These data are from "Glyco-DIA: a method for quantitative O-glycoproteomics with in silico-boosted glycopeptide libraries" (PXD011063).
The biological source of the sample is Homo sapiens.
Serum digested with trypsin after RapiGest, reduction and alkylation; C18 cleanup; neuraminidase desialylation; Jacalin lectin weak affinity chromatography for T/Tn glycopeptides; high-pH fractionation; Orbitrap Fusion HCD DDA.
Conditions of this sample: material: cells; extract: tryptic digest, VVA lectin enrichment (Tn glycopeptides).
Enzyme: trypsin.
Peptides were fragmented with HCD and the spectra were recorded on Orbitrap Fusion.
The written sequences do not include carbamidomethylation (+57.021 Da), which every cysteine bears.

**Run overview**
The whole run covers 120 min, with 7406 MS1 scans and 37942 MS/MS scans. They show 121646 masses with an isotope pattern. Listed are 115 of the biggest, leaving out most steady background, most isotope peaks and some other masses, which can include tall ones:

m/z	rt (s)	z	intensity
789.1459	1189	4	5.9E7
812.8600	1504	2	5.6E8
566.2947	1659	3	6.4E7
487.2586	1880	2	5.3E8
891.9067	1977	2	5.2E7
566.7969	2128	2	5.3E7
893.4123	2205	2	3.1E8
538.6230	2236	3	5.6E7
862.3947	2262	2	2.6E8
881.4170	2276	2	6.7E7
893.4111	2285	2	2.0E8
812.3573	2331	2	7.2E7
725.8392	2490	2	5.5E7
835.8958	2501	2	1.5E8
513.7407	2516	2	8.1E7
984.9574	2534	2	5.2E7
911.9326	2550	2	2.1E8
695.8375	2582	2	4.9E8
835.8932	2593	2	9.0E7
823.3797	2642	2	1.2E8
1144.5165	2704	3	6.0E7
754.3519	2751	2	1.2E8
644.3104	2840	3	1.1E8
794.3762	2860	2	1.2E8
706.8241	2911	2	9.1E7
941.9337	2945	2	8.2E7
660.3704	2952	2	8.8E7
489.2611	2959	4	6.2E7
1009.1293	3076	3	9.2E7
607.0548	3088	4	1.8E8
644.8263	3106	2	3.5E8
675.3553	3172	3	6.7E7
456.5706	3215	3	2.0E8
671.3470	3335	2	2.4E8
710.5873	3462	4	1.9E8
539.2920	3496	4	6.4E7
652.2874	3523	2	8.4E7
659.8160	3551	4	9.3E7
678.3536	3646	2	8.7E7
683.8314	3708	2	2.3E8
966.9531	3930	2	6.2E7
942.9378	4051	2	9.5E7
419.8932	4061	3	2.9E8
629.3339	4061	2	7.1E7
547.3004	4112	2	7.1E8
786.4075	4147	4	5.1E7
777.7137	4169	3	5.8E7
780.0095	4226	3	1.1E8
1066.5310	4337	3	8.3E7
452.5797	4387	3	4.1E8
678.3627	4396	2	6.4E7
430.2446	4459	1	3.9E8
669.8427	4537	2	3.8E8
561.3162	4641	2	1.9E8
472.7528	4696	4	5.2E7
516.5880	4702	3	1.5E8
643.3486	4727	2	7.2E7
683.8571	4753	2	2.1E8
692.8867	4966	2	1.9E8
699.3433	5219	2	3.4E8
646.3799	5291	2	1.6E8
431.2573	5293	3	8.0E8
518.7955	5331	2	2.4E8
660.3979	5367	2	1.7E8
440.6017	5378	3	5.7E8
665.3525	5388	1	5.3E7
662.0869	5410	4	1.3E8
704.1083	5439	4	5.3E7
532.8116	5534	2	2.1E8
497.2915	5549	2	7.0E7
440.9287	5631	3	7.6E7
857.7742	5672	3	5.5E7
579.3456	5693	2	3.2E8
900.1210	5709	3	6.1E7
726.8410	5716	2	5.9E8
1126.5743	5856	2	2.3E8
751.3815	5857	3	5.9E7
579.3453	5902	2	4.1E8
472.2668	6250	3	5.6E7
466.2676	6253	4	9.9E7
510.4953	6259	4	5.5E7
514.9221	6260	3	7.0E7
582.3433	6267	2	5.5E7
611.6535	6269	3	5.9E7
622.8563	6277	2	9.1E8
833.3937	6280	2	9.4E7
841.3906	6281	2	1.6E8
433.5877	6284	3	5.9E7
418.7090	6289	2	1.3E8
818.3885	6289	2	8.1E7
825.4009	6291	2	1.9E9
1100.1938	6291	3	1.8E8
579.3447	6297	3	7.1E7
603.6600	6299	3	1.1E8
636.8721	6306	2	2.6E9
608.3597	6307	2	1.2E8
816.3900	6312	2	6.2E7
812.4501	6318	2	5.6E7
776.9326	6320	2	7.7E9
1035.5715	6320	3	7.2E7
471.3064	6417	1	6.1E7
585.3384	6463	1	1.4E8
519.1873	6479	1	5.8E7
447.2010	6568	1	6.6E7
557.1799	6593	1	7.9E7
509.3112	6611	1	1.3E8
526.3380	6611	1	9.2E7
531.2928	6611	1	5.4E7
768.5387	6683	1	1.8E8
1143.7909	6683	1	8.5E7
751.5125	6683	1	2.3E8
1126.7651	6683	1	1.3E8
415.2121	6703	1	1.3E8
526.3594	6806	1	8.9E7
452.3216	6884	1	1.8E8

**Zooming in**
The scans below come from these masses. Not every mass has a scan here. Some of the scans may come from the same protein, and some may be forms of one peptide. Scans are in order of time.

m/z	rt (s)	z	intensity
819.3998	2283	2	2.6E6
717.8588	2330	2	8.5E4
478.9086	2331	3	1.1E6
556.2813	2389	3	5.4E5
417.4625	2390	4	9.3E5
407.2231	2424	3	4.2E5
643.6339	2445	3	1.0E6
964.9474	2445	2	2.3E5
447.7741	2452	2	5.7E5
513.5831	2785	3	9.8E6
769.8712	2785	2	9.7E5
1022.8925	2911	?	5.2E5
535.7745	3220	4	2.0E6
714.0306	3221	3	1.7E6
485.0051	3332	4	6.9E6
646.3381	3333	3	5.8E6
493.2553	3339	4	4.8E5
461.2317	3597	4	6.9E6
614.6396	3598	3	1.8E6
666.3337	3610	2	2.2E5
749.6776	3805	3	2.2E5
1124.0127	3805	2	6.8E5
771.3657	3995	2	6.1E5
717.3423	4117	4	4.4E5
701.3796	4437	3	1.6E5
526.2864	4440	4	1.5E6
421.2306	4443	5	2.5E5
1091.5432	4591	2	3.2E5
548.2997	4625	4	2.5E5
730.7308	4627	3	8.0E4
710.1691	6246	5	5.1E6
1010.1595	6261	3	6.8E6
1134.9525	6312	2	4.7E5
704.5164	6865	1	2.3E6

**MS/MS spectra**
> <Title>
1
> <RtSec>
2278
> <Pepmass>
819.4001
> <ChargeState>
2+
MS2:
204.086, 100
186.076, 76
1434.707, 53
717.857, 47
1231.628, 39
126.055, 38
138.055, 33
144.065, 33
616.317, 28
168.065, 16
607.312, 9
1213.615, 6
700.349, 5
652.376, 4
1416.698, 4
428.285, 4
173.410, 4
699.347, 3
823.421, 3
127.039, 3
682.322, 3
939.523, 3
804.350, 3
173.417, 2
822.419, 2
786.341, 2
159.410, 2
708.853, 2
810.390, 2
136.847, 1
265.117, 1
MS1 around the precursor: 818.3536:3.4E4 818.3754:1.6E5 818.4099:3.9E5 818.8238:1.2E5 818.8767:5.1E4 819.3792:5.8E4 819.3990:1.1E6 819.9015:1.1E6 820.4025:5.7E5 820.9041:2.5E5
Ion assignments: none made
Proposed sequence: unassigned

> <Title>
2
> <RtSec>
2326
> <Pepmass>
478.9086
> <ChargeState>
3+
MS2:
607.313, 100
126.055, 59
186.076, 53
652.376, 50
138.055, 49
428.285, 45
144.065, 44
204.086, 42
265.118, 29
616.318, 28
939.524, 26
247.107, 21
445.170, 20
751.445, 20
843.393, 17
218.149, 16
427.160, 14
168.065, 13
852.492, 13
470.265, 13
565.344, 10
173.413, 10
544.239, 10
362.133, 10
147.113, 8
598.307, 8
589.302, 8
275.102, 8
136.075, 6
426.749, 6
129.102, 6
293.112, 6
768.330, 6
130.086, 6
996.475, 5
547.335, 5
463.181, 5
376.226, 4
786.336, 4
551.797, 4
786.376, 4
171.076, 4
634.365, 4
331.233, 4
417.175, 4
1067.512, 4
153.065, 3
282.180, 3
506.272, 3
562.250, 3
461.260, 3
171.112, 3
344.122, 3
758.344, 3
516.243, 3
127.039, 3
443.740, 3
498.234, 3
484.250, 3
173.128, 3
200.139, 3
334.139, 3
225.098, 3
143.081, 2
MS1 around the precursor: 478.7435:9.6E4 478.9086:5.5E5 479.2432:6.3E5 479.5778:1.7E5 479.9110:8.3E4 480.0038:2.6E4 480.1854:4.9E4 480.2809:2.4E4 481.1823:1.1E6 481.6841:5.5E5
Ion assignments: {"y1-H2O": 129.102, "y1-NH3": 130.086, "imm Y": 136.075, "HexNAc fragment": 138.055, "HexNAc fragment": 144.065, "y1": 147.113, "HexNAc-2H2O": 168.065, "HexNAc-H2O": 186.076, "y2-H2O": 200.139, "HexNAc": 204.086, "y2": 218.149, "internal-SH": 225.098, "a2": 265.118, "b2-H2O": 275.102, "internal-PIA": 282.180, "b2": 293.112, "y3": 331.233, "b3-H2O": 362.133, "y7++": 376.226, "y8++": 426.749, "y4": 428.285, "y9-H2O++": 461.260, "b4-H2O": 463.181, "y9++": 470.265, "y10++": 551.797, "b5-H2O": 562.250, "y5": 565.344, "Y0++": 616.318, "y6-H2O": 634.365, "y6": 652.376, "y7": 751.445, "b7-H2O": 786.336, "y8": 852.492, "y9": 939.524, "b9-H2O": 996.475, "b10-H2O": 1067.512}
Proposed sequence: EYSTVSHPIAK, carrying O-linked sugar of composition HexNAc1 (+203.079 Da) at an undetermined site
P(correct): 0.90
From: Versican core protein (VCAN, P13611)

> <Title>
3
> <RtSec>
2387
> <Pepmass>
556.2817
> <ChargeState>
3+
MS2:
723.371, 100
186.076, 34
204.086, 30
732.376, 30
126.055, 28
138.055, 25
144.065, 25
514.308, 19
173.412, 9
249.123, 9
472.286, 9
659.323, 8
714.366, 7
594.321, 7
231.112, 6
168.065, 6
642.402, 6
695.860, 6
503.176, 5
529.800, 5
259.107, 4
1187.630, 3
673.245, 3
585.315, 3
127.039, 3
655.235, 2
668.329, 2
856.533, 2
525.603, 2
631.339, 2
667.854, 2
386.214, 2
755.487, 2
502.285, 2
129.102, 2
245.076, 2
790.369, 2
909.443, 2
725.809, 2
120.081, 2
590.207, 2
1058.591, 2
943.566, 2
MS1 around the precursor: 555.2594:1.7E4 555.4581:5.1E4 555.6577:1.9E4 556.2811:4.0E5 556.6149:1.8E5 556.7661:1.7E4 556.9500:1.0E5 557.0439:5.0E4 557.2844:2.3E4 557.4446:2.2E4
Ion assignments: {"imm F": 120.081, "y1-H2O": 129.102, "HexNAc fragment": 138.055, "HexNAc fragment": 144.065, "HexNAc-2H2O": 168.065, "HexNAc-H2O": 186.076, "HexNAc": 204.086, "internal-ED": 245.076, "a2": 249.123, "b2-H2O": 259.107, "y8++": 472.286, "b4-H2O": 503.176, "y4": 514.308, "y9++": 529.800, "y10-H2O++": 585.315, "b5-H2O": 590.207, "y10++": 594.321, "y5": 642.402, "b11++": 659.323, "y11++": 667.854, "Y0++": 732.376, "y6": 755.487, "y7": 856.533, "y8": 943.566, "y9": 1058.591, "y10": 1187.630}
Proposed sequence: EFEDSTLKPNRK, carrying O-linked sugar of composition HexNAc1 (+203.079 Da) at an undetermined site
P(correct): 0.90
From: Versican core protein (VCAN, P13611)

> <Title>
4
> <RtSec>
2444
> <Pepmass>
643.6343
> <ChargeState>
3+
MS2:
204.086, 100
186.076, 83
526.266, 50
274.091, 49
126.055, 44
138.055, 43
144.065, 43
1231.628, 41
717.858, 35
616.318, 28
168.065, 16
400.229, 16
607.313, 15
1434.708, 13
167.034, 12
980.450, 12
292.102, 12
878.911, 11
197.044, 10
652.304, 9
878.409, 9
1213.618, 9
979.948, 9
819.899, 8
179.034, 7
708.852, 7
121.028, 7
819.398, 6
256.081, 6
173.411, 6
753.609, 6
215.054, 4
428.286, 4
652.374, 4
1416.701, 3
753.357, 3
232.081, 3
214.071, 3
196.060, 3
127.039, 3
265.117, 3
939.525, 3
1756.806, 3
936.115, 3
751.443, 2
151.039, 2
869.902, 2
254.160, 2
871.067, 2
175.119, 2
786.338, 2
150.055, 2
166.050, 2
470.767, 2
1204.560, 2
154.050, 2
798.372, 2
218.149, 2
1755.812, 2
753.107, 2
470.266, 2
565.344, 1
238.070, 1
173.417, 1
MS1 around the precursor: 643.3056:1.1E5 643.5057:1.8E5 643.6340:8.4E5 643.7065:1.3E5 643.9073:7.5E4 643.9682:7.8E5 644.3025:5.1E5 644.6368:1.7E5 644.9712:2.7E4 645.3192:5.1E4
Ion assignments: {"HexNAc fragment": 138.055, "HexNAc fragment": 144.065, "HexNAc-2H2O": 168.065, "HexNAc-H2O": 186.076, "HexNAc": 204.086, "y2": 218.149, "a2": 265.117, "NeuAc-H2O": 274.091, "NeuAc": 292.102, "y4": 428.286, "y9++": 470.266, "y9++ 13C": 470.767, "y5": 565.344, "Y0++": 616.318, "y6": 652.374, "Y1++": 717.858, "y7": 751.443, "b7-H2O": 786.338, "y9": 939.525, "Y0": 1231.628, "Y1": 1434.708}
Proposed sequence: EYSTVSHPIAK and O-linked sugar of composition HexNAc2NeuAc1 (+697.254 Da), position not fixed by the fragments
P(correct): 0.90
From: Versican core protein (VCAN, P13611)

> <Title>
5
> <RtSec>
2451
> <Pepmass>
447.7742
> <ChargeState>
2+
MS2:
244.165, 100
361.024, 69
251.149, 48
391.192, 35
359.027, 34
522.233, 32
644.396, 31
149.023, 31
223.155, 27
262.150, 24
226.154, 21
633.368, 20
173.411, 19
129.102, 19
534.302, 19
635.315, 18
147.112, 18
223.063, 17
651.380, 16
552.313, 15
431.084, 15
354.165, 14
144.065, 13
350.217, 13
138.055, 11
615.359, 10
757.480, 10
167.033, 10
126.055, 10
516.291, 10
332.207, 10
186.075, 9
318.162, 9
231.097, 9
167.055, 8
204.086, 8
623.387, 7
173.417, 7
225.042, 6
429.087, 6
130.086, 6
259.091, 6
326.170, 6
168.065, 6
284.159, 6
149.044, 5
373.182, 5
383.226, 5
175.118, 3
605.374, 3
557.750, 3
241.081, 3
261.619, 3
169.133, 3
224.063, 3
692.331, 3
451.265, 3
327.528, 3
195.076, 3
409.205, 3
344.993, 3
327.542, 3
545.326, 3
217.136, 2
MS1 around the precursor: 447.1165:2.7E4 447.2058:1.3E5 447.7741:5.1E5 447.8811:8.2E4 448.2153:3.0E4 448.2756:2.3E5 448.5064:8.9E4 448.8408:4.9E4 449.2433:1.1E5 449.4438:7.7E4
Ion assignments: {"y1-H2O": 129.102, "y1-NH3": 130.086, "y1": 147.112, "a2": 223.155, "y2-H2O": 226.154, "y2": 244.165, "b2": 251.149, "b3-H2O": 332.207, "b3": 350.217, "b4": 451.265, "b5-H2O": 534.302, "y5": 545.326, "b5": 552.313, "a6": 623.387, "b6-H2O": 633.368, "y6": 644.396, "b6": 651.380, "y7": 757.480}
Proposed sequence: HLVTTVPK
P(correct): 0.99
From: Versican core protein (VCAN, P13611)

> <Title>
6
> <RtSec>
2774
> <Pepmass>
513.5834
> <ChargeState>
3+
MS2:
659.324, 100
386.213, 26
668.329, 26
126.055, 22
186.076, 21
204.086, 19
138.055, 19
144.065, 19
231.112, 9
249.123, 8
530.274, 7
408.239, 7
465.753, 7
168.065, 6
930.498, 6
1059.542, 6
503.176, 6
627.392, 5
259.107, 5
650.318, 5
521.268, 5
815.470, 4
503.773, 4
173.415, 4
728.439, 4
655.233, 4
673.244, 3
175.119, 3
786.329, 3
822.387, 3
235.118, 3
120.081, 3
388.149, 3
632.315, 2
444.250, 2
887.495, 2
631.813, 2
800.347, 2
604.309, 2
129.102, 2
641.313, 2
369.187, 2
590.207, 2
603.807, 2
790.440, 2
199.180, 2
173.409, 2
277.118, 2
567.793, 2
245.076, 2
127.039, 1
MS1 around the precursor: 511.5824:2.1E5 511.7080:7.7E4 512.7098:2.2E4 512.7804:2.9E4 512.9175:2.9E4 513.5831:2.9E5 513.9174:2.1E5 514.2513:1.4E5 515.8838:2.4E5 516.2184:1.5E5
Ion assignments: {"imm F": 120.081, "HexNAc fragment": 138.055, "HexNAc fragment": 144.065, "HexNAc-2H2O": 168.065, "y1": 175.119, "HexNAc-H2O": 186.076, "HexNAc": 204.086, "internal-ED": 245.076, "a2": 249.123, "b2-H2O": 259.107, "b2": 277.118, "y3-NH3": 369.187, "y3": 386.213, "b3-H2O": 388.149, "y7++": 408.239, "y8++": 465.753, "b4-H2O": 503.176, "y9-H2O++": 521.268, "y9++": 530.274, "b5-H2O": 590.207, "y10++": 603.807, "y10++ 13C": 604.309, "y5": 627.392, "Y0++": 668.329, "y6": 728.439, "y7": 815.470, "y8": 930.498, "y9": 1059.542}
Proposed sequence: EFEDSTLKPNR with O-linked sugar of composition HexNAc1 (+203.079 Da) (unlocalised)
P(correct): 0.90
From: Versican core protein (VCAN, P13611)

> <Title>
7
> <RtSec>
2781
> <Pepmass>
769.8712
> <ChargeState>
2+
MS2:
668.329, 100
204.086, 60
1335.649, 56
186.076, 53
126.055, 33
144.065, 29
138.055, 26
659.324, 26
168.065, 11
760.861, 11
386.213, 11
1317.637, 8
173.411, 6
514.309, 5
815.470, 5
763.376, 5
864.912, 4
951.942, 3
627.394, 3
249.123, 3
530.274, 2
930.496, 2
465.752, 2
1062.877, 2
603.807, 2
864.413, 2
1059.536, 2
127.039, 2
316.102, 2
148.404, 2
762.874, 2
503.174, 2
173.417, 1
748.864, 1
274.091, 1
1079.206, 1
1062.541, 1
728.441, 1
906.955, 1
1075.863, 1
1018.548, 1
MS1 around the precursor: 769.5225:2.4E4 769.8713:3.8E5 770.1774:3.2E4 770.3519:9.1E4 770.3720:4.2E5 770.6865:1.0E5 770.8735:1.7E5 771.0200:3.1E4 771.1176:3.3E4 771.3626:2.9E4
Ion assignments: {"HexNAc fragment": 138.055, "HexNAc fragment": 144.065, "HexNAc-2H2O": 168.065, "HexNAc-H2O": 186.076, "HexNAc": 204.086, "a2": 249.123, "y3": 386.213, "y8++": 465.752, "b4-H2O": 503.174, "y4": 514.309, "y9++": 530.274, "y10++": 603.807, "y5": 627.394, "Y0++": 668.329, "y6": 728.441, "y7": 815.470, "y8": 930.496, "y9": 1059.536, "Y0": 1335.649}
Proposed sequence: EFEDSTLKPNR with O-linked sugar of composition HexNAc1 (+203.079 Da); the site is not settled
P(correct): 0.90
From: Versican core protein (VCAN, P13611)

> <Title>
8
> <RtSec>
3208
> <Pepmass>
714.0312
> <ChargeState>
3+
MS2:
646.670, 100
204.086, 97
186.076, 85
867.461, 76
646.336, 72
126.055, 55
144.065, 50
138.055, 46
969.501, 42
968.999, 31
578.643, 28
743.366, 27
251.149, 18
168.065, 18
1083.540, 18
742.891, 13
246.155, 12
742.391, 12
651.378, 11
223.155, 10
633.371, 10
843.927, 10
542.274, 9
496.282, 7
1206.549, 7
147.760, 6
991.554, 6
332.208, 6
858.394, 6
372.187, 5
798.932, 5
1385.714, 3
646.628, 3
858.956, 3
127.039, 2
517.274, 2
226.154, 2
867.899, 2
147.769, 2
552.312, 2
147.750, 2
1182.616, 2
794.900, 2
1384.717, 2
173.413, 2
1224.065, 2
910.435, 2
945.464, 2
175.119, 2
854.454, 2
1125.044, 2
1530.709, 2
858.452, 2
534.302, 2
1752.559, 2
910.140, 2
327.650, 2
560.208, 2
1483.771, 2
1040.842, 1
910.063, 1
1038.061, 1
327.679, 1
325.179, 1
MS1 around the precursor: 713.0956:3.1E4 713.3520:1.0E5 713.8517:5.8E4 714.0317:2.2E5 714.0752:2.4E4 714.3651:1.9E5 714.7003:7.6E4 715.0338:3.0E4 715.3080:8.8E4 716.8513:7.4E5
Ion assignments: {"HexNAc fragment": 138.055, "HexNAc fragment": 144.065, "HexNAc-2H2O": 168.065, "y1": 175.119, "HexNAc-H2O": 186.076, "HexNAc": 204.086, "a2": 223.155, "internal-PK": 226.154, "y2": 246.155, "b2": 251.149, "b3-H2O": 332.208, "y7++": 372.187, "b9++": 496.282, "y5": 517.274, "b5-H2O": 534.302, "y10++": 542.274, "b5": 552.312, "Y0+++": 578.643, "b6-H2O": 633.371, "Y1+++": 646.336, "Y1+++ 13C": 646.670, "b6": 651.378, "y14++": 742.391, "y14++ 13C": 742.891, "y7": 743.366, "y15++": 798.932, "y8": 858.394, "Y0++": 867.461, "Y1++": 968.999, "Y1++ 13C": 969.501, "b9": 991.554, "y10": 1083.540, "y11": 1182.616, "y14": 1483.771}
Proposed sequence: HLVTTVPKDPEAAEAR, carrying O-linked sugar of composition HexNAc2 (+406.159 Da) at an undetermined site
P(correct): 0.90
From: Versican core protein (VCAN, P13611)

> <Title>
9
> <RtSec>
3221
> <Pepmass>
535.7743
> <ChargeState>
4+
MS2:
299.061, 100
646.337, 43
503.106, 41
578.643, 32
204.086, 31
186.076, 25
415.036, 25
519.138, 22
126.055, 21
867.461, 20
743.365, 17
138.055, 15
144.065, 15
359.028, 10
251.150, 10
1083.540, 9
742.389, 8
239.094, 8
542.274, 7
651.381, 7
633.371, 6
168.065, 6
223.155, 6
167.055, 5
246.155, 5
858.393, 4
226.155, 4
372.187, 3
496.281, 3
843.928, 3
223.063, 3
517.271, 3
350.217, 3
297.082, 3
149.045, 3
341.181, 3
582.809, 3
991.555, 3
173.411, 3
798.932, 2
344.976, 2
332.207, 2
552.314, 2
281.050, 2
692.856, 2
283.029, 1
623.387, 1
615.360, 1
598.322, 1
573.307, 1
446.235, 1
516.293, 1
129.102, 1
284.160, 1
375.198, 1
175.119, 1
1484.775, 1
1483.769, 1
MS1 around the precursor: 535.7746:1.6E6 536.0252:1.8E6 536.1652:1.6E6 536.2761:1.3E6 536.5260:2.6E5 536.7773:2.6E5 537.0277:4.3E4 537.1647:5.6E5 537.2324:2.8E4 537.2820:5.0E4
Ion assignments: {"HexNAc fragment": 138.055, "HexNAc fragment": 144.065, "HexNAc-2H2O": 168.065, "y1": 175.119, "HexNAc-H2O": 186.076, "HexNAc": 204.086, "a2": 223.155, "internal-PK": 226.155, "y2": 246.155, "b2": 251.150, "b3-H2O": 332.207, "internal-PKD": 341.181, "b3": 350.217, "y7++": 372.187, "y3": 375.198, "y4": 446.235, "b9++": 496.281, "y5": 517.271, "y10++": 542.274, "b5": 552.314, "Y0+++": 578.643, "y11-H2O++": 582.809, "a6": 623.387, "b6-H2O": 633.371, "Y1+++": 646.337, "b6": 651.381, "y13++": 692.856, "y14++": 742.389, "y7": 743.365, "y15++": 798.932, "y8": 858.393, "Y0++": 867.461, "b9": 991.555, "y10": 1083.540, "y14": 1483.769, "y14 13C": 1484.775}
Proposed sequence: HLVTTVPKDPEAAEAR with O-linked sugar of composition HexNAc2 (+406.159 Da) (unlocalised)
P(correct): 0.90
From: Versican core protein (VCAN, P13611)

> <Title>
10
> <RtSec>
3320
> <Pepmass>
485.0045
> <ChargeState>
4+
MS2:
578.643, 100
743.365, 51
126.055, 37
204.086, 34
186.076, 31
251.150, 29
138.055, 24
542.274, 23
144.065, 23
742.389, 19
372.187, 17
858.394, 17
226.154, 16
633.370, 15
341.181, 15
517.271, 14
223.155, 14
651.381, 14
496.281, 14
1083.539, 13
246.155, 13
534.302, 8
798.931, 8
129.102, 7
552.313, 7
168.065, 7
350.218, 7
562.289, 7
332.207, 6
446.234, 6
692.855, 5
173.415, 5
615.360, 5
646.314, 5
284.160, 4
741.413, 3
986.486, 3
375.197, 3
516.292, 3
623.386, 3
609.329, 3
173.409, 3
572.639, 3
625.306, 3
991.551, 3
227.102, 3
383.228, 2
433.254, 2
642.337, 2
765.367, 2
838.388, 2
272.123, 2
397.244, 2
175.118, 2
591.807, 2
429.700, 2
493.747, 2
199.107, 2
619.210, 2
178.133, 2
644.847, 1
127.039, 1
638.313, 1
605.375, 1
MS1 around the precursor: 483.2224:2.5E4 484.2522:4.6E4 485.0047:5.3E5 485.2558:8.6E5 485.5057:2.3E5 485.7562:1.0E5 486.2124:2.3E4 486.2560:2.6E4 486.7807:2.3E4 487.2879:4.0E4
Ion assignments: {"HexNAc fragment": 138.055, "HexNAc fragment": 144.065, "HexNAc-2H2O": 168.065, "y1": 175.118, "HexNAc-H2O": 186.076, "internal-PE-CO": 199.107, "HexNAc": 204.086, "a2": 223.155, "internal-PK": 226.154, "internal-PE": 227.102, "y2": 246.155, "b2": 251.150, "internal-EAA": 272.123, "b3-H2O": 332.207, "internal-PKD": 341.181, "b3": 350.218, "y7++": 372.187, "y3": 375.197, "y8++": 429.700, "b4-H2O": 433.254, "y4": 446.234, "y9++": 493.747, "b9++": 496.281, "y5": 517.271, "b5-H2O": 534.302, "y10++": 542.274, "b5": 552.313, "Y0+++": 578.643, "y11++": 591.807, "b11++": 609.329, "a6": 623.386, "b6-H2O": 633.370, "internal-PKDPEA": 638.313, "y12++": 642.337, "b12++": 644.847, "y6": 646.314, "b6": 651.381, "y13++": 692.855, "y14++": 742.389, "y7": 743.365, "y15++": 798.931, "y8": 858.394, "y9": 986.486, "b9": 991.551, "y10": 1083.539}
Proposed sequence: HLVTTVPKDPEAAEAR with O-linked sugar of composition HexNAc1 (+203.079 Da); the site is not settled
P(correct): 0.90
From: Versican core protein (VCAN, P13611)

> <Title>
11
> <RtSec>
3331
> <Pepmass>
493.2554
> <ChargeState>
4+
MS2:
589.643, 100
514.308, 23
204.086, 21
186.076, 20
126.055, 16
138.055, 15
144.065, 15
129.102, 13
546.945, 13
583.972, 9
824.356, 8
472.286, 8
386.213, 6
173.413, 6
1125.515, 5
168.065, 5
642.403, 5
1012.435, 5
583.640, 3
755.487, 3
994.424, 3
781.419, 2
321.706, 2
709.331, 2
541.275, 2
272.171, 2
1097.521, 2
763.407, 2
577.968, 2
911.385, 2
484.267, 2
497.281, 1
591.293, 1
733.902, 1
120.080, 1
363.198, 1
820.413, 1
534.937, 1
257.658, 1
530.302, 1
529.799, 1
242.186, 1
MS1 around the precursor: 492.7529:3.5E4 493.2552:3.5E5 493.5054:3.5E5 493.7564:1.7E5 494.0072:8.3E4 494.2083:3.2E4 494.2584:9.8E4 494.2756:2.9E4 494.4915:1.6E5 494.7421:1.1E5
Ion assignments: {"imm F": 120.080, "y1-H2O": 129.102, "HexNAc fragment": 138.055, "HexNAc fragment": 144.065, "HexNAc-2H2O": 168.065, "HexNAc-H2O": 186.076, "HexNAc": 204.086, "internal-LK": 242.186, "y4++": 257.658, "y5++": 321.706, "y8++": 472.286, "y4-NH3": 497.281, "y4": 514.308, "y9++": 529.799, "y9++ 13C": 530.302, "Y0+++": 589.643, "y5": 642.403, "b5": 709.331, "y6": 755.487, "b6": 824.356, "b7": 911.385, "b8-H2O": 994.424, "b8": 1012.435, "a9": 1097.521, "b9": 1125.515}
Proposed sequence: FREFEDSTLKPNRK + O-linked sugar of composition HexNAc1 (+203.079 Da) (site open)
P(correct): 0.90
From: Versican core protein (VCAN, P13611)

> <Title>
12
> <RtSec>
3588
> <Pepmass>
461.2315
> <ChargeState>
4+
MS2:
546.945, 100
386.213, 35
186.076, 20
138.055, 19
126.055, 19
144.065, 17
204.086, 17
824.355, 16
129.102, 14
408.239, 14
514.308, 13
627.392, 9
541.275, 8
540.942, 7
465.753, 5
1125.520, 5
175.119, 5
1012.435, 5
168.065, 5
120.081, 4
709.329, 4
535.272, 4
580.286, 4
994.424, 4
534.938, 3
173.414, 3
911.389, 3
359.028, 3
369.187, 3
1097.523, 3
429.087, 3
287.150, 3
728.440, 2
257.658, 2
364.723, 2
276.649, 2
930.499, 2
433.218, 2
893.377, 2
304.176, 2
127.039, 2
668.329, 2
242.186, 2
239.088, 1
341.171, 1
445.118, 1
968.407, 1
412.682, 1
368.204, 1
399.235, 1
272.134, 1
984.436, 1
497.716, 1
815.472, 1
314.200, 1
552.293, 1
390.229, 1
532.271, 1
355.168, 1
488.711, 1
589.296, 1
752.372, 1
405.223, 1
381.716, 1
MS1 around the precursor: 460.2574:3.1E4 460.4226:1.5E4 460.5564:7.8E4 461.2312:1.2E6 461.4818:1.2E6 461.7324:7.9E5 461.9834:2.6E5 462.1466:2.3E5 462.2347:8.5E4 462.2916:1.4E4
Ion assignments: {"imm F": 120.081, "HexNAc fragment": 138.055, "HexNAc fragment": 144.065, "HexNAc-2H2O": 168.065, "y1": 175.119, "HexNAc-H2O": 186.076, "HexNAc": 204.086, "internal-LK": 242.186, "y4++": 257.658, "y2-NH3": 272.134, "b2-NH3": 287.150, "b2": 304.176, "y5++": 314.200, "b5++": 355.168, "y6++": 364.723, "y3-H2O": 368.204, "y3-NH3": 369.187, "y3": 386.213, "y7-H2O++": 399.235, "a3": 405.223, "y7++": 408.239, "b6++": 412.682, "b3": 433.218, "y8++": 465.753, "b8-H2O++": 497.716, "y4": 514.308, "Y0+++": 546.945, "a4": 552.293, "b4": 580.286, "y5": 627.392, "y11++": 668.329, "b5": 709.329, "y6": 728.440, "y7": 815.472, "b6": 824.355, "b7-H2O": 893.377, "b7": 911.389, "y8": 930.499, "a8": 984.436, "b8-H2O": 994.424, "b8": 1012.435, "a9": 1097.523, "b9": 1125.520}
Proposed sequence: FREFEDSTLKPNR plus O-linked sugar of composition HexNAc1 (+203.079 Da), site not determined
P(correct): 0.90
From: Versican core protein (VCAN, P13611)

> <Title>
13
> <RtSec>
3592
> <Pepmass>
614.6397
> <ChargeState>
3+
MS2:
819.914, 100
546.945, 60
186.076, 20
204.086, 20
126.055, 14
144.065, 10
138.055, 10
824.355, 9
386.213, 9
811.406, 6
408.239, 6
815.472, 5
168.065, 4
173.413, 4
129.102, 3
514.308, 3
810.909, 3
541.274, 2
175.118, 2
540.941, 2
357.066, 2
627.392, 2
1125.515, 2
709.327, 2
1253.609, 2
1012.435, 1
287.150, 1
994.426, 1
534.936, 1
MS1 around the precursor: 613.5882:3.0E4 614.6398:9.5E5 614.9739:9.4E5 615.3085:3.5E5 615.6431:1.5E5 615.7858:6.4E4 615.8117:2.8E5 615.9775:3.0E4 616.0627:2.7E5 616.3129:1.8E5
Ion assignments: {"HexNAc fragment": 138.055, "HexNAc fragment": 144.065, "HexNAc-2H2O": 168.065, "y1": 175.118, "HexNAc-H2O": 186.076, "HexNAc": 204.086, "b2-NH3": 287.150, "y3": 386.213, "y7++": 408.239, "y4": 514.308, "Y0+++": 546.945, "y5": 627.392, "b5": 709.327, "y7": 815.472, "Y0++": 819.914, "b6": 824.355, "b8-H2O": 994.426, "b8": 1012.435, "b9": 1125.515, "b10": 1253.609}
Proposed sequence: FREFEDSTLKPNR and O-linked sugar of composition HexNAc1 (+203.079 Da), position not fixed by the fragments
P(correct): 0.90
From: Versican core protein (VCAN, P13611)

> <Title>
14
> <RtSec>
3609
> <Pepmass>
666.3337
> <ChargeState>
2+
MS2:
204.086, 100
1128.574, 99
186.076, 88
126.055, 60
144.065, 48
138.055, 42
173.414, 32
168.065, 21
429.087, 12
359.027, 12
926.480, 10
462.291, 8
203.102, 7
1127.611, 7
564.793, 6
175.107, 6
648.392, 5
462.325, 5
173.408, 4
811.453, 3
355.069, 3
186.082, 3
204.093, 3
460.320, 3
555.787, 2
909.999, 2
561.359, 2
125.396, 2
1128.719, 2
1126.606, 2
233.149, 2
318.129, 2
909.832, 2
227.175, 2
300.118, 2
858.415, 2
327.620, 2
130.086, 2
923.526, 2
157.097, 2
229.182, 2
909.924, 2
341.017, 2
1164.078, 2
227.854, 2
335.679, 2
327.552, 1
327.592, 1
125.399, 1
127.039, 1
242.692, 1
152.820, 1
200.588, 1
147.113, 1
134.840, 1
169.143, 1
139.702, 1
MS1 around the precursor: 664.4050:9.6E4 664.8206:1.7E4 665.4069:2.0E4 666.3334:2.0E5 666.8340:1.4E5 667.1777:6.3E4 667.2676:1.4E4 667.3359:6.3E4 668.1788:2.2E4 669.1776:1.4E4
Ion assignments: {"y1-NH3": 130.086, "HexNAc fragment": 138.055, "HexNAc fragment": 144.065, "y1": 147.113, "HexNAc-2H2O": 168.065, "a2": 175.107, "HexNAc-H2O": 186.076, "b2": 203.102, "HexNAc": 204.086, "b3-H2O": 300.118, "b3": 318.129, "y4": 462.291, "y5": 561.359, "Y0++": 564.793, "y6": 648.392, "y7": 811.453, "y8": 926.480, "Y0": 1128.574}
Proposed sequence: TTDYSVLTTK with O-linked sugar of composition HexNAc1 (+203.079 Da) (unlocalised)
P(correct): 0.90
From: Versican core protein (VCAN, P13611)

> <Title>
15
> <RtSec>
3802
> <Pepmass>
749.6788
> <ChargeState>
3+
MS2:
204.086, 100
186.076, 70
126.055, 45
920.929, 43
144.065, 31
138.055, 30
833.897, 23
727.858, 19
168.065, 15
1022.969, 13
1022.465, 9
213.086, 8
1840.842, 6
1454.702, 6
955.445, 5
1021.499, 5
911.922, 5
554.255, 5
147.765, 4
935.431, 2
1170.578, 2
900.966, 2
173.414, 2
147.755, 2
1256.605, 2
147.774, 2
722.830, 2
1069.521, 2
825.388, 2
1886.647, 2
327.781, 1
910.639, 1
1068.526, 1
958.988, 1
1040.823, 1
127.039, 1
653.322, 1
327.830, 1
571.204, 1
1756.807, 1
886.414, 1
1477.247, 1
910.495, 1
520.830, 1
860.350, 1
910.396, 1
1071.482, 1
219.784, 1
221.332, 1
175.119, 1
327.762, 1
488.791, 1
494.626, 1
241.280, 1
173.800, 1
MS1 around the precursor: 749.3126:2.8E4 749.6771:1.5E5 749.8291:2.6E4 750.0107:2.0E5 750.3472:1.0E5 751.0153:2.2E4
Ion assignments: {"HexNAc fragment": 138.055, "HexNAc fragment": 144.065, "HexNAc-2H2O": 168.065, "y1": 175.119, "HexNAc-H2O": 186.076, "HexNAc": 204.086, "internal-PD": 213.086, "y4": 554.255, "y5": 653.322, "y13++": 727.858, "y15-NH3++": 825.388, "y15++": 833.897, "b9": 886.414, "Y0++": 920.929, "y8": 955.445, "Y1++": 1022.465, "Y1++ 13C": 1022.969, "y9": 1068.526, "y9 13C": 1069.521, "y11": 1256.605, "y13": 1454.702, "Y0": 1840.842}
Proposed sequence: SSPDPTSTLSNTVSYER with O-linked sugar of composition HexNAc2 (+406.159 Da) (unlocalised)
P(correct): 0.90
From: Versican core protein (VCAN, P13611)

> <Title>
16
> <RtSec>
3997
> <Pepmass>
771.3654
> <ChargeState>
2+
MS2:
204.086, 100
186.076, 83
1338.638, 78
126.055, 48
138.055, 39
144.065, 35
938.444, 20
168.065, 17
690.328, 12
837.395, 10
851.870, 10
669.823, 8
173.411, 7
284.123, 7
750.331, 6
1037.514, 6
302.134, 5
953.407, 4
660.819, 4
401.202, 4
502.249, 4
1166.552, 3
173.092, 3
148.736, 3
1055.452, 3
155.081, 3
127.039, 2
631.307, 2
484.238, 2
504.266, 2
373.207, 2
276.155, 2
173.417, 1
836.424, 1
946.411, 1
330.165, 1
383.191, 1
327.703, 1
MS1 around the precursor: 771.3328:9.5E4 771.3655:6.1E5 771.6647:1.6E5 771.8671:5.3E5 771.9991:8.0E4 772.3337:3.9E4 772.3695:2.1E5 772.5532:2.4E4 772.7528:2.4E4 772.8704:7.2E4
Ion assignments: {"HexNAc fragment": 138.055, "HexNAc fragment": 144.065, "b2-H2O": 155.081, "HexNAc-2H2O": 168.065, "b2": 173.092, "HexNAc-H2O": 186.076, "HexNAc": 204.086, "y2": 276.155, "b3-H2O": 284.123, "b3": 302.134, "internal-TEV": 330.165, "a4": 373.207, "b4-H2O": 383.191, "b4": 401.202, "b5-H2O": 484.238, "b5": 502.249, "y4": 504.266, "b6-H2O": 631.307, "Y0++": 669.823, "y6": 690.328, "y7": 837.395, "y8": 938.444, "b9-H2O": 946.411, "y9": 1037.514, "y10": 1166.552, "Y0": 1338.638}
Proposed sequence: ATEVTFGEEVEK, carrying O-linked sugar of composition HexNAc1 (+203.079 Da) at an undetermined site
P(correct): 0.90
From: Versican core protein (VCAN, P13611)

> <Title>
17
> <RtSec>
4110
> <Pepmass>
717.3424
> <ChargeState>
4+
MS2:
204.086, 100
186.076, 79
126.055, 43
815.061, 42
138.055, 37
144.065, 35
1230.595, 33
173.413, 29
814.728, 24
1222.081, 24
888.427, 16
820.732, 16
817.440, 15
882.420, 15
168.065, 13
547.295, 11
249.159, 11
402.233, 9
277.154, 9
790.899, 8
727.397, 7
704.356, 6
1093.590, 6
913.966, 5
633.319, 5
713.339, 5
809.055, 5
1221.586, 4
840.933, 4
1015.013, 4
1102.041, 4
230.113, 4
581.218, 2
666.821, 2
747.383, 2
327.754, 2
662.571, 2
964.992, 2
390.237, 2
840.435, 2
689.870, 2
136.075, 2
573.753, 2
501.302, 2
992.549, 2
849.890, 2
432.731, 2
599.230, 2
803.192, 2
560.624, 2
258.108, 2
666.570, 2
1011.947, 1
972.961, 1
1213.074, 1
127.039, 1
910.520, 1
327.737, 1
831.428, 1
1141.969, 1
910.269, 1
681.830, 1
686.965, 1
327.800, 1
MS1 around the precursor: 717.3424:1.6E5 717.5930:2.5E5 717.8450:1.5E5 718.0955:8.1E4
Ion assignments: {"HexNAc fragment": 138.055, "HexNAc fragment": 144.065, "HexNAc-2H2O": 168.065, "HexNAc-H2O": 186.076, "HexNAc": 204.086, "a2": 230.113, "b2": 258.108, "y4": 402.233, "y8++": 432.731, "y5": 501.302, "y16+++": 560.624, "Y1++++": 666.570, "Y1++++ 13C": 666.821, "y13++": 689.870, "y7": 727.397, "y14++": 747.383, "y15++": 790.899, "Y0+++": 820.732, "y16-H2O++": 831.428, "y16++": 840.435, "Y1+++": 888.427, "y17++": 913.966, "y9": 992.549, "y19++": 1015.013, "y21++": 1102.041, "Y0++": 1230.595}
Proposed sequence: QESSTTFVSDGSLEKHPEVPSAK plus O-linked sugar of composition HexNAc2 (+406.159 Da), site not determined
P(correct): 0.90
From: Versican core protein (VCAN, P13611)

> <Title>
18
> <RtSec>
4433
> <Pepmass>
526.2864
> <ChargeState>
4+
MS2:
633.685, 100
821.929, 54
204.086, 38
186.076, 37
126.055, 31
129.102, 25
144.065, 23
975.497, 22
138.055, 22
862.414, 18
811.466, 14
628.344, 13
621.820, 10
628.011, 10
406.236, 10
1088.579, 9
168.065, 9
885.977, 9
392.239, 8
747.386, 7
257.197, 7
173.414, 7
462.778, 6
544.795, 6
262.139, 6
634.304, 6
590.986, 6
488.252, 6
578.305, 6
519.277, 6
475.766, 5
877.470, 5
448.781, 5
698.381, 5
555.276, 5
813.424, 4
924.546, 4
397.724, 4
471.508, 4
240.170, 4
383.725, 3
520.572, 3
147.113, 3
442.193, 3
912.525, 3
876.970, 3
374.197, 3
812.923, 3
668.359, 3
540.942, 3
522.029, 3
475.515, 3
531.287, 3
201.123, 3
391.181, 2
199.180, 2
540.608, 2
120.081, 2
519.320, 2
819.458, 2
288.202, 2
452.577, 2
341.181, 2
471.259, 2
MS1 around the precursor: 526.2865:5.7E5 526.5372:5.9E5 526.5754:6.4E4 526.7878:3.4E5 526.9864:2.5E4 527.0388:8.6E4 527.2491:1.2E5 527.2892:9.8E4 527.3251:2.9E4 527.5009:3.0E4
Ion assignments: {"b2++": 129.102, "HexNAc fragment": 138.055, "HexNAc fragment": 144.065, "y1": 147.113, "HexNAc-2H2O": 168.065, "HexNAc-H2O": 186.076, "HexNAc": 204.086, "b2-NH3": 240.170, "b2": 257.197, "y2": 262.139, "b6-NH3++": 341.181, "y6++": 374.197, "y3": 391.181, "b7-NH3++": 397.724, "b7++": 406.236, "internal-PTEN": 442.193, "b8++": 462.778, "Y0++++": 475.515, "Y0++++ 13C": 475.766, "y8++": 488.252, "y4": 519.277, "b9++": 519.320, "y9++": 544.795, "internal-PTENI": 555.276, "y15+++": 590.986, "Y0+++": 633.685, "y5": 634.304, "internal-PTENII": 668.359, "b6": 698.381, "y6": 747.386, "b7": 811.466, "y14-H2O++": 812.923, "y14-H2O++ 13C": 813.424, "b14++": 819.458, "y14++": 821.929, "y7": 862.414, "b15++": 876.970, "y15-NH3++": 877.470, "y15++": 885.977, "b8": 924.546, "y8": 975.497, "y9": 1088.579}
Proposed sequence: KKPT[Glycan:O-HexNAc1]ENIIIDLDKEDK
P(correct): 0.90
From: Versican core protein (VCAN, P13611)

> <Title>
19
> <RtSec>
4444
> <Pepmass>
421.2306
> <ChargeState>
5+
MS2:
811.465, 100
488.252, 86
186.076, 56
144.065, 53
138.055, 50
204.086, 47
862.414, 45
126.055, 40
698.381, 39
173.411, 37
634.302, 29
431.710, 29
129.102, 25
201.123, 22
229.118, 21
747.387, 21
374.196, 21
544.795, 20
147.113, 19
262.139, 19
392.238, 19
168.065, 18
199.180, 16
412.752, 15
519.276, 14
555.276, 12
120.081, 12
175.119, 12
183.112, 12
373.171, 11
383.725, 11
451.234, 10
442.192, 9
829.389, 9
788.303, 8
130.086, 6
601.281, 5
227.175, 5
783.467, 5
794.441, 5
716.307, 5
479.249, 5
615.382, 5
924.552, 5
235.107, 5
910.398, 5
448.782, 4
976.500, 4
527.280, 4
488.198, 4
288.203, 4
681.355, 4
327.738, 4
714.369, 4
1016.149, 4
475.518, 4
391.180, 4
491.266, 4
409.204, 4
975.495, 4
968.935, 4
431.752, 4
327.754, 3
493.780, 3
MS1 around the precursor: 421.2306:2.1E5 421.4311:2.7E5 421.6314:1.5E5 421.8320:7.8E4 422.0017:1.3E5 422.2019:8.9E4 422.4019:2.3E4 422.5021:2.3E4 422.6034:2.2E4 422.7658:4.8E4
Ion assignments: {"b2++": 129.102, "y1-NH3": 130.086, "HexNAc fragment": 138.055, "HexNAc fragment": 144.065, "y1": 147.113, "HexNAc-2H2O": 168.065, "HexNAc-H2O": 186.076, "internal-II-CO": 199.180, "internal-ID-CO": 201.123, "HexNAc": 204.086, "internal-II": 227.175, "internal-ID": 229.118, "y2": 262.139, "y3-H2O": 373.171, "y6++": 374.196, "y3": 391.180, "y7++": 431.710, "internal-PTEN": 442.192, "Y0++++": 475.518, "y8-H2O++": 479.249, "internal-DKED": 488.198, "y8++": 488.252, "y4": 519.276, "y9++": 544.795, "internal-PTENI": 555.276, "y5": 634.302, "b6-NH3": 681.355, "b6": 698.381, "y12-NH3++": 714.369, "y6": 747.387, "a7": 783.467, "b7-NH3": 794.441, "b7": 811.465, "y7": 862.414, "b8": 924.552, "y8": 975.495}
Proposed sequence: KKPT[Glycan:O-HexNAc1]ENIIIDLDKEDK
P(correct): 0.90
From: Versican core protein (VCAN, P13611)

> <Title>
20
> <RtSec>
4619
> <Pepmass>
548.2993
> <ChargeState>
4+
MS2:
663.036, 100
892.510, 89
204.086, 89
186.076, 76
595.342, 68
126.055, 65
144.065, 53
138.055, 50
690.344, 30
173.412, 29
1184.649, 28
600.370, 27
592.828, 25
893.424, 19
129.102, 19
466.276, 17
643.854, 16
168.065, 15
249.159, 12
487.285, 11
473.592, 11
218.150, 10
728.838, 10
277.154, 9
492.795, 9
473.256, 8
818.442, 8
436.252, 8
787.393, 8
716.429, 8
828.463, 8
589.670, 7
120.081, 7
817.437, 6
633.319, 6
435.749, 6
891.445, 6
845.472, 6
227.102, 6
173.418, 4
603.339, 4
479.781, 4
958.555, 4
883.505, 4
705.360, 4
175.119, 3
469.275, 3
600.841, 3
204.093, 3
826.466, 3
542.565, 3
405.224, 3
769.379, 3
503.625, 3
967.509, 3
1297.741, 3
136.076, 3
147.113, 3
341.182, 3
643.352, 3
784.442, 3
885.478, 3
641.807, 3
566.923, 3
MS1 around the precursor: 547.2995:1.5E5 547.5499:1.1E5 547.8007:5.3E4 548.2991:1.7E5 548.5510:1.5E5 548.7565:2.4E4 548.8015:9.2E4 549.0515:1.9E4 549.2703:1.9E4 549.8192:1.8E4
Ion assignments: {"y1-H2O": 129.102, "HexNAc fragment": 138.055, "HexNAc fragment": 144.065, "y1": 147.113, "HexNAc-2H2O": 168.065, "HexNAc-H2O": 186.076, "HexNAc": 204.086, "y2": 218.150, "internal-PE": 227.102, "b8-NH3++": 405.224, "y13+++": 466.276, "b5-H2O": 469.275, "y9++": 479.781, "b5": 487.285, "y11++": 592.828, "Y0+++": 595.342, "b6": 600.370, "Y1+++": 663.036, "y7": 716.429, "b8": 826.466, "y16++": 828.463, "y8": 845.472, "Y0++": 892.510, "y9": 958.555, "y11": 1184.649, "y12": 1297.741}
Proposed sequence: KSATVIPEIEGIKAEAK plus O-linked sugar of composition HexNAc2 (+406.159 Da), site not determined
P(correct): 0.90
From: Versican core protein (VCAN, P13611)

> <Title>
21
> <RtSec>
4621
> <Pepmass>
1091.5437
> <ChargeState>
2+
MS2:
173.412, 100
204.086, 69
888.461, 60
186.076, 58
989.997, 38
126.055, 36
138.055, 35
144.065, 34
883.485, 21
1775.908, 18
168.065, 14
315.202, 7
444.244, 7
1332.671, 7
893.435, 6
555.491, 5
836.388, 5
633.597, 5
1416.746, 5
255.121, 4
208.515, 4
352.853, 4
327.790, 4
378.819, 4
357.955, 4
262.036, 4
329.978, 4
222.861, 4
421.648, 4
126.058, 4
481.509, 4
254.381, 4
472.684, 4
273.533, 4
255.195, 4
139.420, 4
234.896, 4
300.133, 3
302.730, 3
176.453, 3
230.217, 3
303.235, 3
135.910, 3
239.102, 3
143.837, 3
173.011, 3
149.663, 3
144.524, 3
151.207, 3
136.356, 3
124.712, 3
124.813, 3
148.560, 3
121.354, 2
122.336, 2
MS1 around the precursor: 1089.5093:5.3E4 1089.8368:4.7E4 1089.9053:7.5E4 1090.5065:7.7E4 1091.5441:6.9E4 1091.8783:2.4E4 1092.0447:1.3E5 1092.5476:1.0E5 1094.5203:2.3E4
Ion assignments: none made
Proposed sequence: not identified

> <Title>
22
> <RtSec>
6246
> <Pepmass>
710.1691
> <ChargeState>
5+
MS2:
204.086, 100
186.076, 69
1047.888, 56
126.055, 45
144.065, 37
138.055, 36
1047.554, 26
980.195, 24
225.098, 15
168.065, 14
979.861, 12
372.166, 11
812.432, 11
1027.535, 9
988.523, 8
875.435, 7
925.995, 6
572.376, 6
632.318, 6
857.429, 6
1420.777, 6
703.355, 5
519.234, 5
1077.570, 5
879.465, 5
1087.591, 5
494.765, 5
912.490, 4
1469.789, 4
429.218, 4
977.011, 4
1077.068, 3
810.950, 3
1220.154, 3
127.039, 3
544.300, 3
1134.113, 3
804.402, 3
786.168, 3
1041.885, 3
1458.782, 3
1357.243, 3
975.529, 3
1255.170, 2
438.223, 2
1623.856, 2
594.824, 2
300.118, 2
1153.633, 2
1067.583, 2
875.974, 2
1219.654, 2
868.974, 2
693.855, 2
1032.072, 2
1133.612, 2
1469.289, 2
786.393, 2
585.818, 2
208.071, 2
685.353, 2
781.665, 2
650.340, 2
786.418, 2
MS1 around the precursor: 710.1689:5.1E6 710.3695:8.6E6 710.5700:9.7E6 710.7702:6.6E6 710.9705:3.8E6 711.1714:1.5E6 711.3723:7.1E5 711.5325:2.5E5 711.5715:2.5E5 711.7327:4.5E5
Ion assignments: {"HexNAc fragment": 138.055, "HexNAc fragment": 144.065, "HexNAc-2H2O": 168.065, "HexNAc-H2O": 186.076, "HexNAc": 204.086, "b2": 225.098, "internal-DSP": 300.118, "b3": 372.166, "b8-H2O++": 429.218, "b8++": 438.223, "b9++": 494.765, "b4": 519.234, "b10++": 544.300, "y5": 572.376, "b11-H2O++": 585.818, "b11++": 594.824, "b5": 632.318, "b12-H2O++": 650.340, "b13-H2O++": 693.855, "b6": 703.355, "b7-H2O": 786.393, "b7": 804.402, "y15++": 810.950, "b8-H2O": 857.429, "b8": 875.435, "y17++": 925.995, "y18++": 975.529, "Y0+++": 979.861, "Y0+++ 13C": 980.195, "b9": 988.523, "y19++": 1032.072, "Y1+++": 1047.554, "Y1+++ 13C": 1047.888, "y20++": 1067.583, "b10": 1087.591, "y22++": 1153.633, "y25++": 1357.243, "y13": 1420.777, "Y0++": 1469.289, "Y0++ 13C": 1469.789}
Proposed sequence: SHFFLATALVTESIPAEHVVTDSPIKK and O-linked sugar of composition HexNAc3 (+609.238 Da), position not fixed by the fragments
P(correct): 0.90
From: Versican core protein (VCAN, P13611)

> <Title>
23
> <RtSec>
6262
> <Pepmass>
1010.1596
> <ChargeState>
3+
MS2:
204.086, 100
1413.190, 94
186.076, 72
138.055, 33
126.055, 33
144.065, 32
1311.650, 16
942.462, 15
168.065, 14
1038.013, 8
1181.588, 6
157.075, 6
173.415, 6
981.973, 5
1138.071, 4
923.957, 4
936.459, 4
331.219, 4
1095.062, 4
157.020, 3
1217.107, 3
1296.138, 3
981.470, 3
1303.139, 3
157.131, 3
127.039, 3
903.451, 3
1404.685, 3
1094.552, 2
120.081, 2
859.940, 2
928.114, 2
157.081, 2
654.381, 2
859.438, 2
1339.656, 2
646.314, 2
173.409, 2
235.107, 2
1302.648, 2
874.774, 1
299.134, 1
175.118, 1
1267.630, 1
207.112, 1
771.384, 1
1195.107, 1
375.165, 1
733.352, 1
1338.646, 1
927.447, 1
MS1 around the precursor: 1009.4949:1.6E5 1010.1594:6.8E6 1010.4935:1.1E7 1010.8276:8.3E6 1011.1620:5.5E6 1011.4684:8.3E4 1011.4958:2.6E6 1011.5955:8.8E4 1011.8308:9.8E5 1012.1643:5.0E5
Ion assignments: none made
Proposed sequence: unknown

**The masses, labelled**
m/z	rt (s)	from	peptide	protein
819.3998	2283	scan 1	unknown	-
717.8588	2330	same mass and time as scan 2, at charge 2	EYSTVSHPIAK plus O-linked sugar of composition HexNAc1 (+203.079 Da), site not determined	VCAN
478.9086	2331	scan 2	EYSTVSHPIAK and O-linked sugar of composition HexNAc1 (+203.079 Da), position not fixed by the fragments	VCAN
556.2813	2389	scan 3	EFEDSTLKPNRK with O-linked sugar of composition HexNAc1 (+203.079 Da); the site is not settled	VCAN
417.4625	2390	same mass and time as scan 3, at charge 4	EFEDSTLKPNRK with O-linked sugar of composition HexNAc1 (+203.079 Da) (unlocalised)	VCAN
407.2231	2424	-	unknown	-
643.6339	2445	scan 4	EYSTVSHPIAK with O-linked sugar of composition HexNAc2NeuAc1 (+697.254 Da); the site is not settled	VCAN
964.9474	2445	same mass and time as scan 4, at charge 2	EYSTVSHPIAK, carrying O-linked sugar of composition HexNAc2NeuAc1 (+697.254 Da) at an undetermined site	VCAN
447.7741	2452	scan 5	HLVTTVPK	VCAN
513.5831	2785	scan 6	EFEDSTLKPNR plus O-linked sugar of composition HexNAc1 (+203.079 Da), site not determined	VCAN
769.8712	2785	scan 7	EFEDSTLKPNR plus O-linked sugar of composition HexNAc1 (+203.079 Da), site not determined	VCAN
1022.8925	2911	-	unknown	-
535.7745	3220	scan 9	HLVTTVPKDPEAAEAR with O-linked sugar of composition HexNAc2 (+406.159 Da) (unlocalised)	VCAN
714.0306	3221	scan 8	HLVTTVPKDPEAAEAR plus O-linked sugar of composition HexNAc2 (+406.159 Da), site not determined	VCAN
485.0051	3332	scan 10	HLVTTVPKDPEAAEAR, carrying O-linked sugar of composition HexNAc1 (+203.079 Da) at an undetermined site	VCAN
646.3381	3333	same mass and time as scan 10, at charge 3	HLVTTVPKDPEAAEAR with O-linked sugar of composition HexNAc1 (+203.079 Da); the site is not settled	VCAN
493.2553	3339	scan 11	FREFEDSTLKPNRK, carrying O-linked sugar of composition HexNAc1 (+203.079 Da) at an undetermined site	VCAN
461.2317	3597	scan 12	FREFEDSTLKPNR plus O-linked sugar of composition HexNAc1 (+203.079 Da), site not determined	VCAN
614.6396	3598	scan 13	FREFEDSTLKPNR + O-linked sugar of composition HexNAc1 (+203.079 Da) (site open)	VCAN
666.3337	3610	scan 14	TTDYSVLTTK + O-linked sugar of composition HexNAc1 (+203.079 Da) (site open)	VCAN
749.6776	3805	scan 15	SSPDPTSTLSNTVSYER with O-linked sugar of composition HexNAc2 (+406.159 Da); the site is not settled	VCAN
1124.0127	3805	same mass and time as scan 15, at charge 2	SSPDPTSTLSNTVSYER plus O-linked sugar of composition HexNAc2 (+406.159 Da), site not determined	VCAN
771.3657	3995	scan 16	ATEVTFGEEVEK with O-linked sugar of composition HexNAc1 (+203.079 Da) (unlocalised)	VCAN
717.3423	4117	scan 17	QESSTTFVSDGSLEKHPEVPSAK and O-linked sugar of composition HexNAc2 (+406.159 Da), position not fixed by the fragments	VCAN
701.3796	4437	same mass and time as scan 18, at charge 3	KKPT[Glycan:O-HexNAc1]ENIIIDLDKEDK	VCAN
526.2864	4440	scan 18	KKPT[Glycan:O-HexNAc1]ENIIIDLDKEDK	VCAN
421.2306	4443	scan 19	KKPT[Glycan:O-HexNAc1]ENIIIDLDKEDK	VCAN
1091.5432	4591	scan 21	unknown	-
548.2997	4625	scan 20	KSATVIPEIEGIKAEAK and O-linked sugar of composition HexNAc2 (+406.159 Da), position not fixed by the fragments	VCAN
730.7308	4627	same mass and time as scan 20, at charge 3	KSATVIPEIEGIKAEAK and O-linked sugar of composition HexNAc2 (+406.159 Da), position not fixed by the fragments	VCAN
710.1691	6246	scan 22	SHFFLATALVTESIPAEHVVTDSPIKK + O-linked sugar of composition HexNAc3 (+609.238 Da) (site open)	VCAN
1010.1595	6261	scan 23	unknown	-
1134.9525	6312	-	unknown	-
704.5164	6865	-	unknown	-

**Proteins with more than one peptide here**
- Scans 2, 3, 4, 5, 6, 7, 8, 9, 10, 11, 12, 13, 14, 15, 16, 17, 18, 19, 20 and 22: 14 peptides of Versican core protein (VCAN, P13611). These scans cover residues 1415-1430, 1565-1576, 1940-1950, 2152-2161, 2203-2229, 2453-2475, 2498-2514, 2524-2552 and 2698-2714 of its 3396 residues.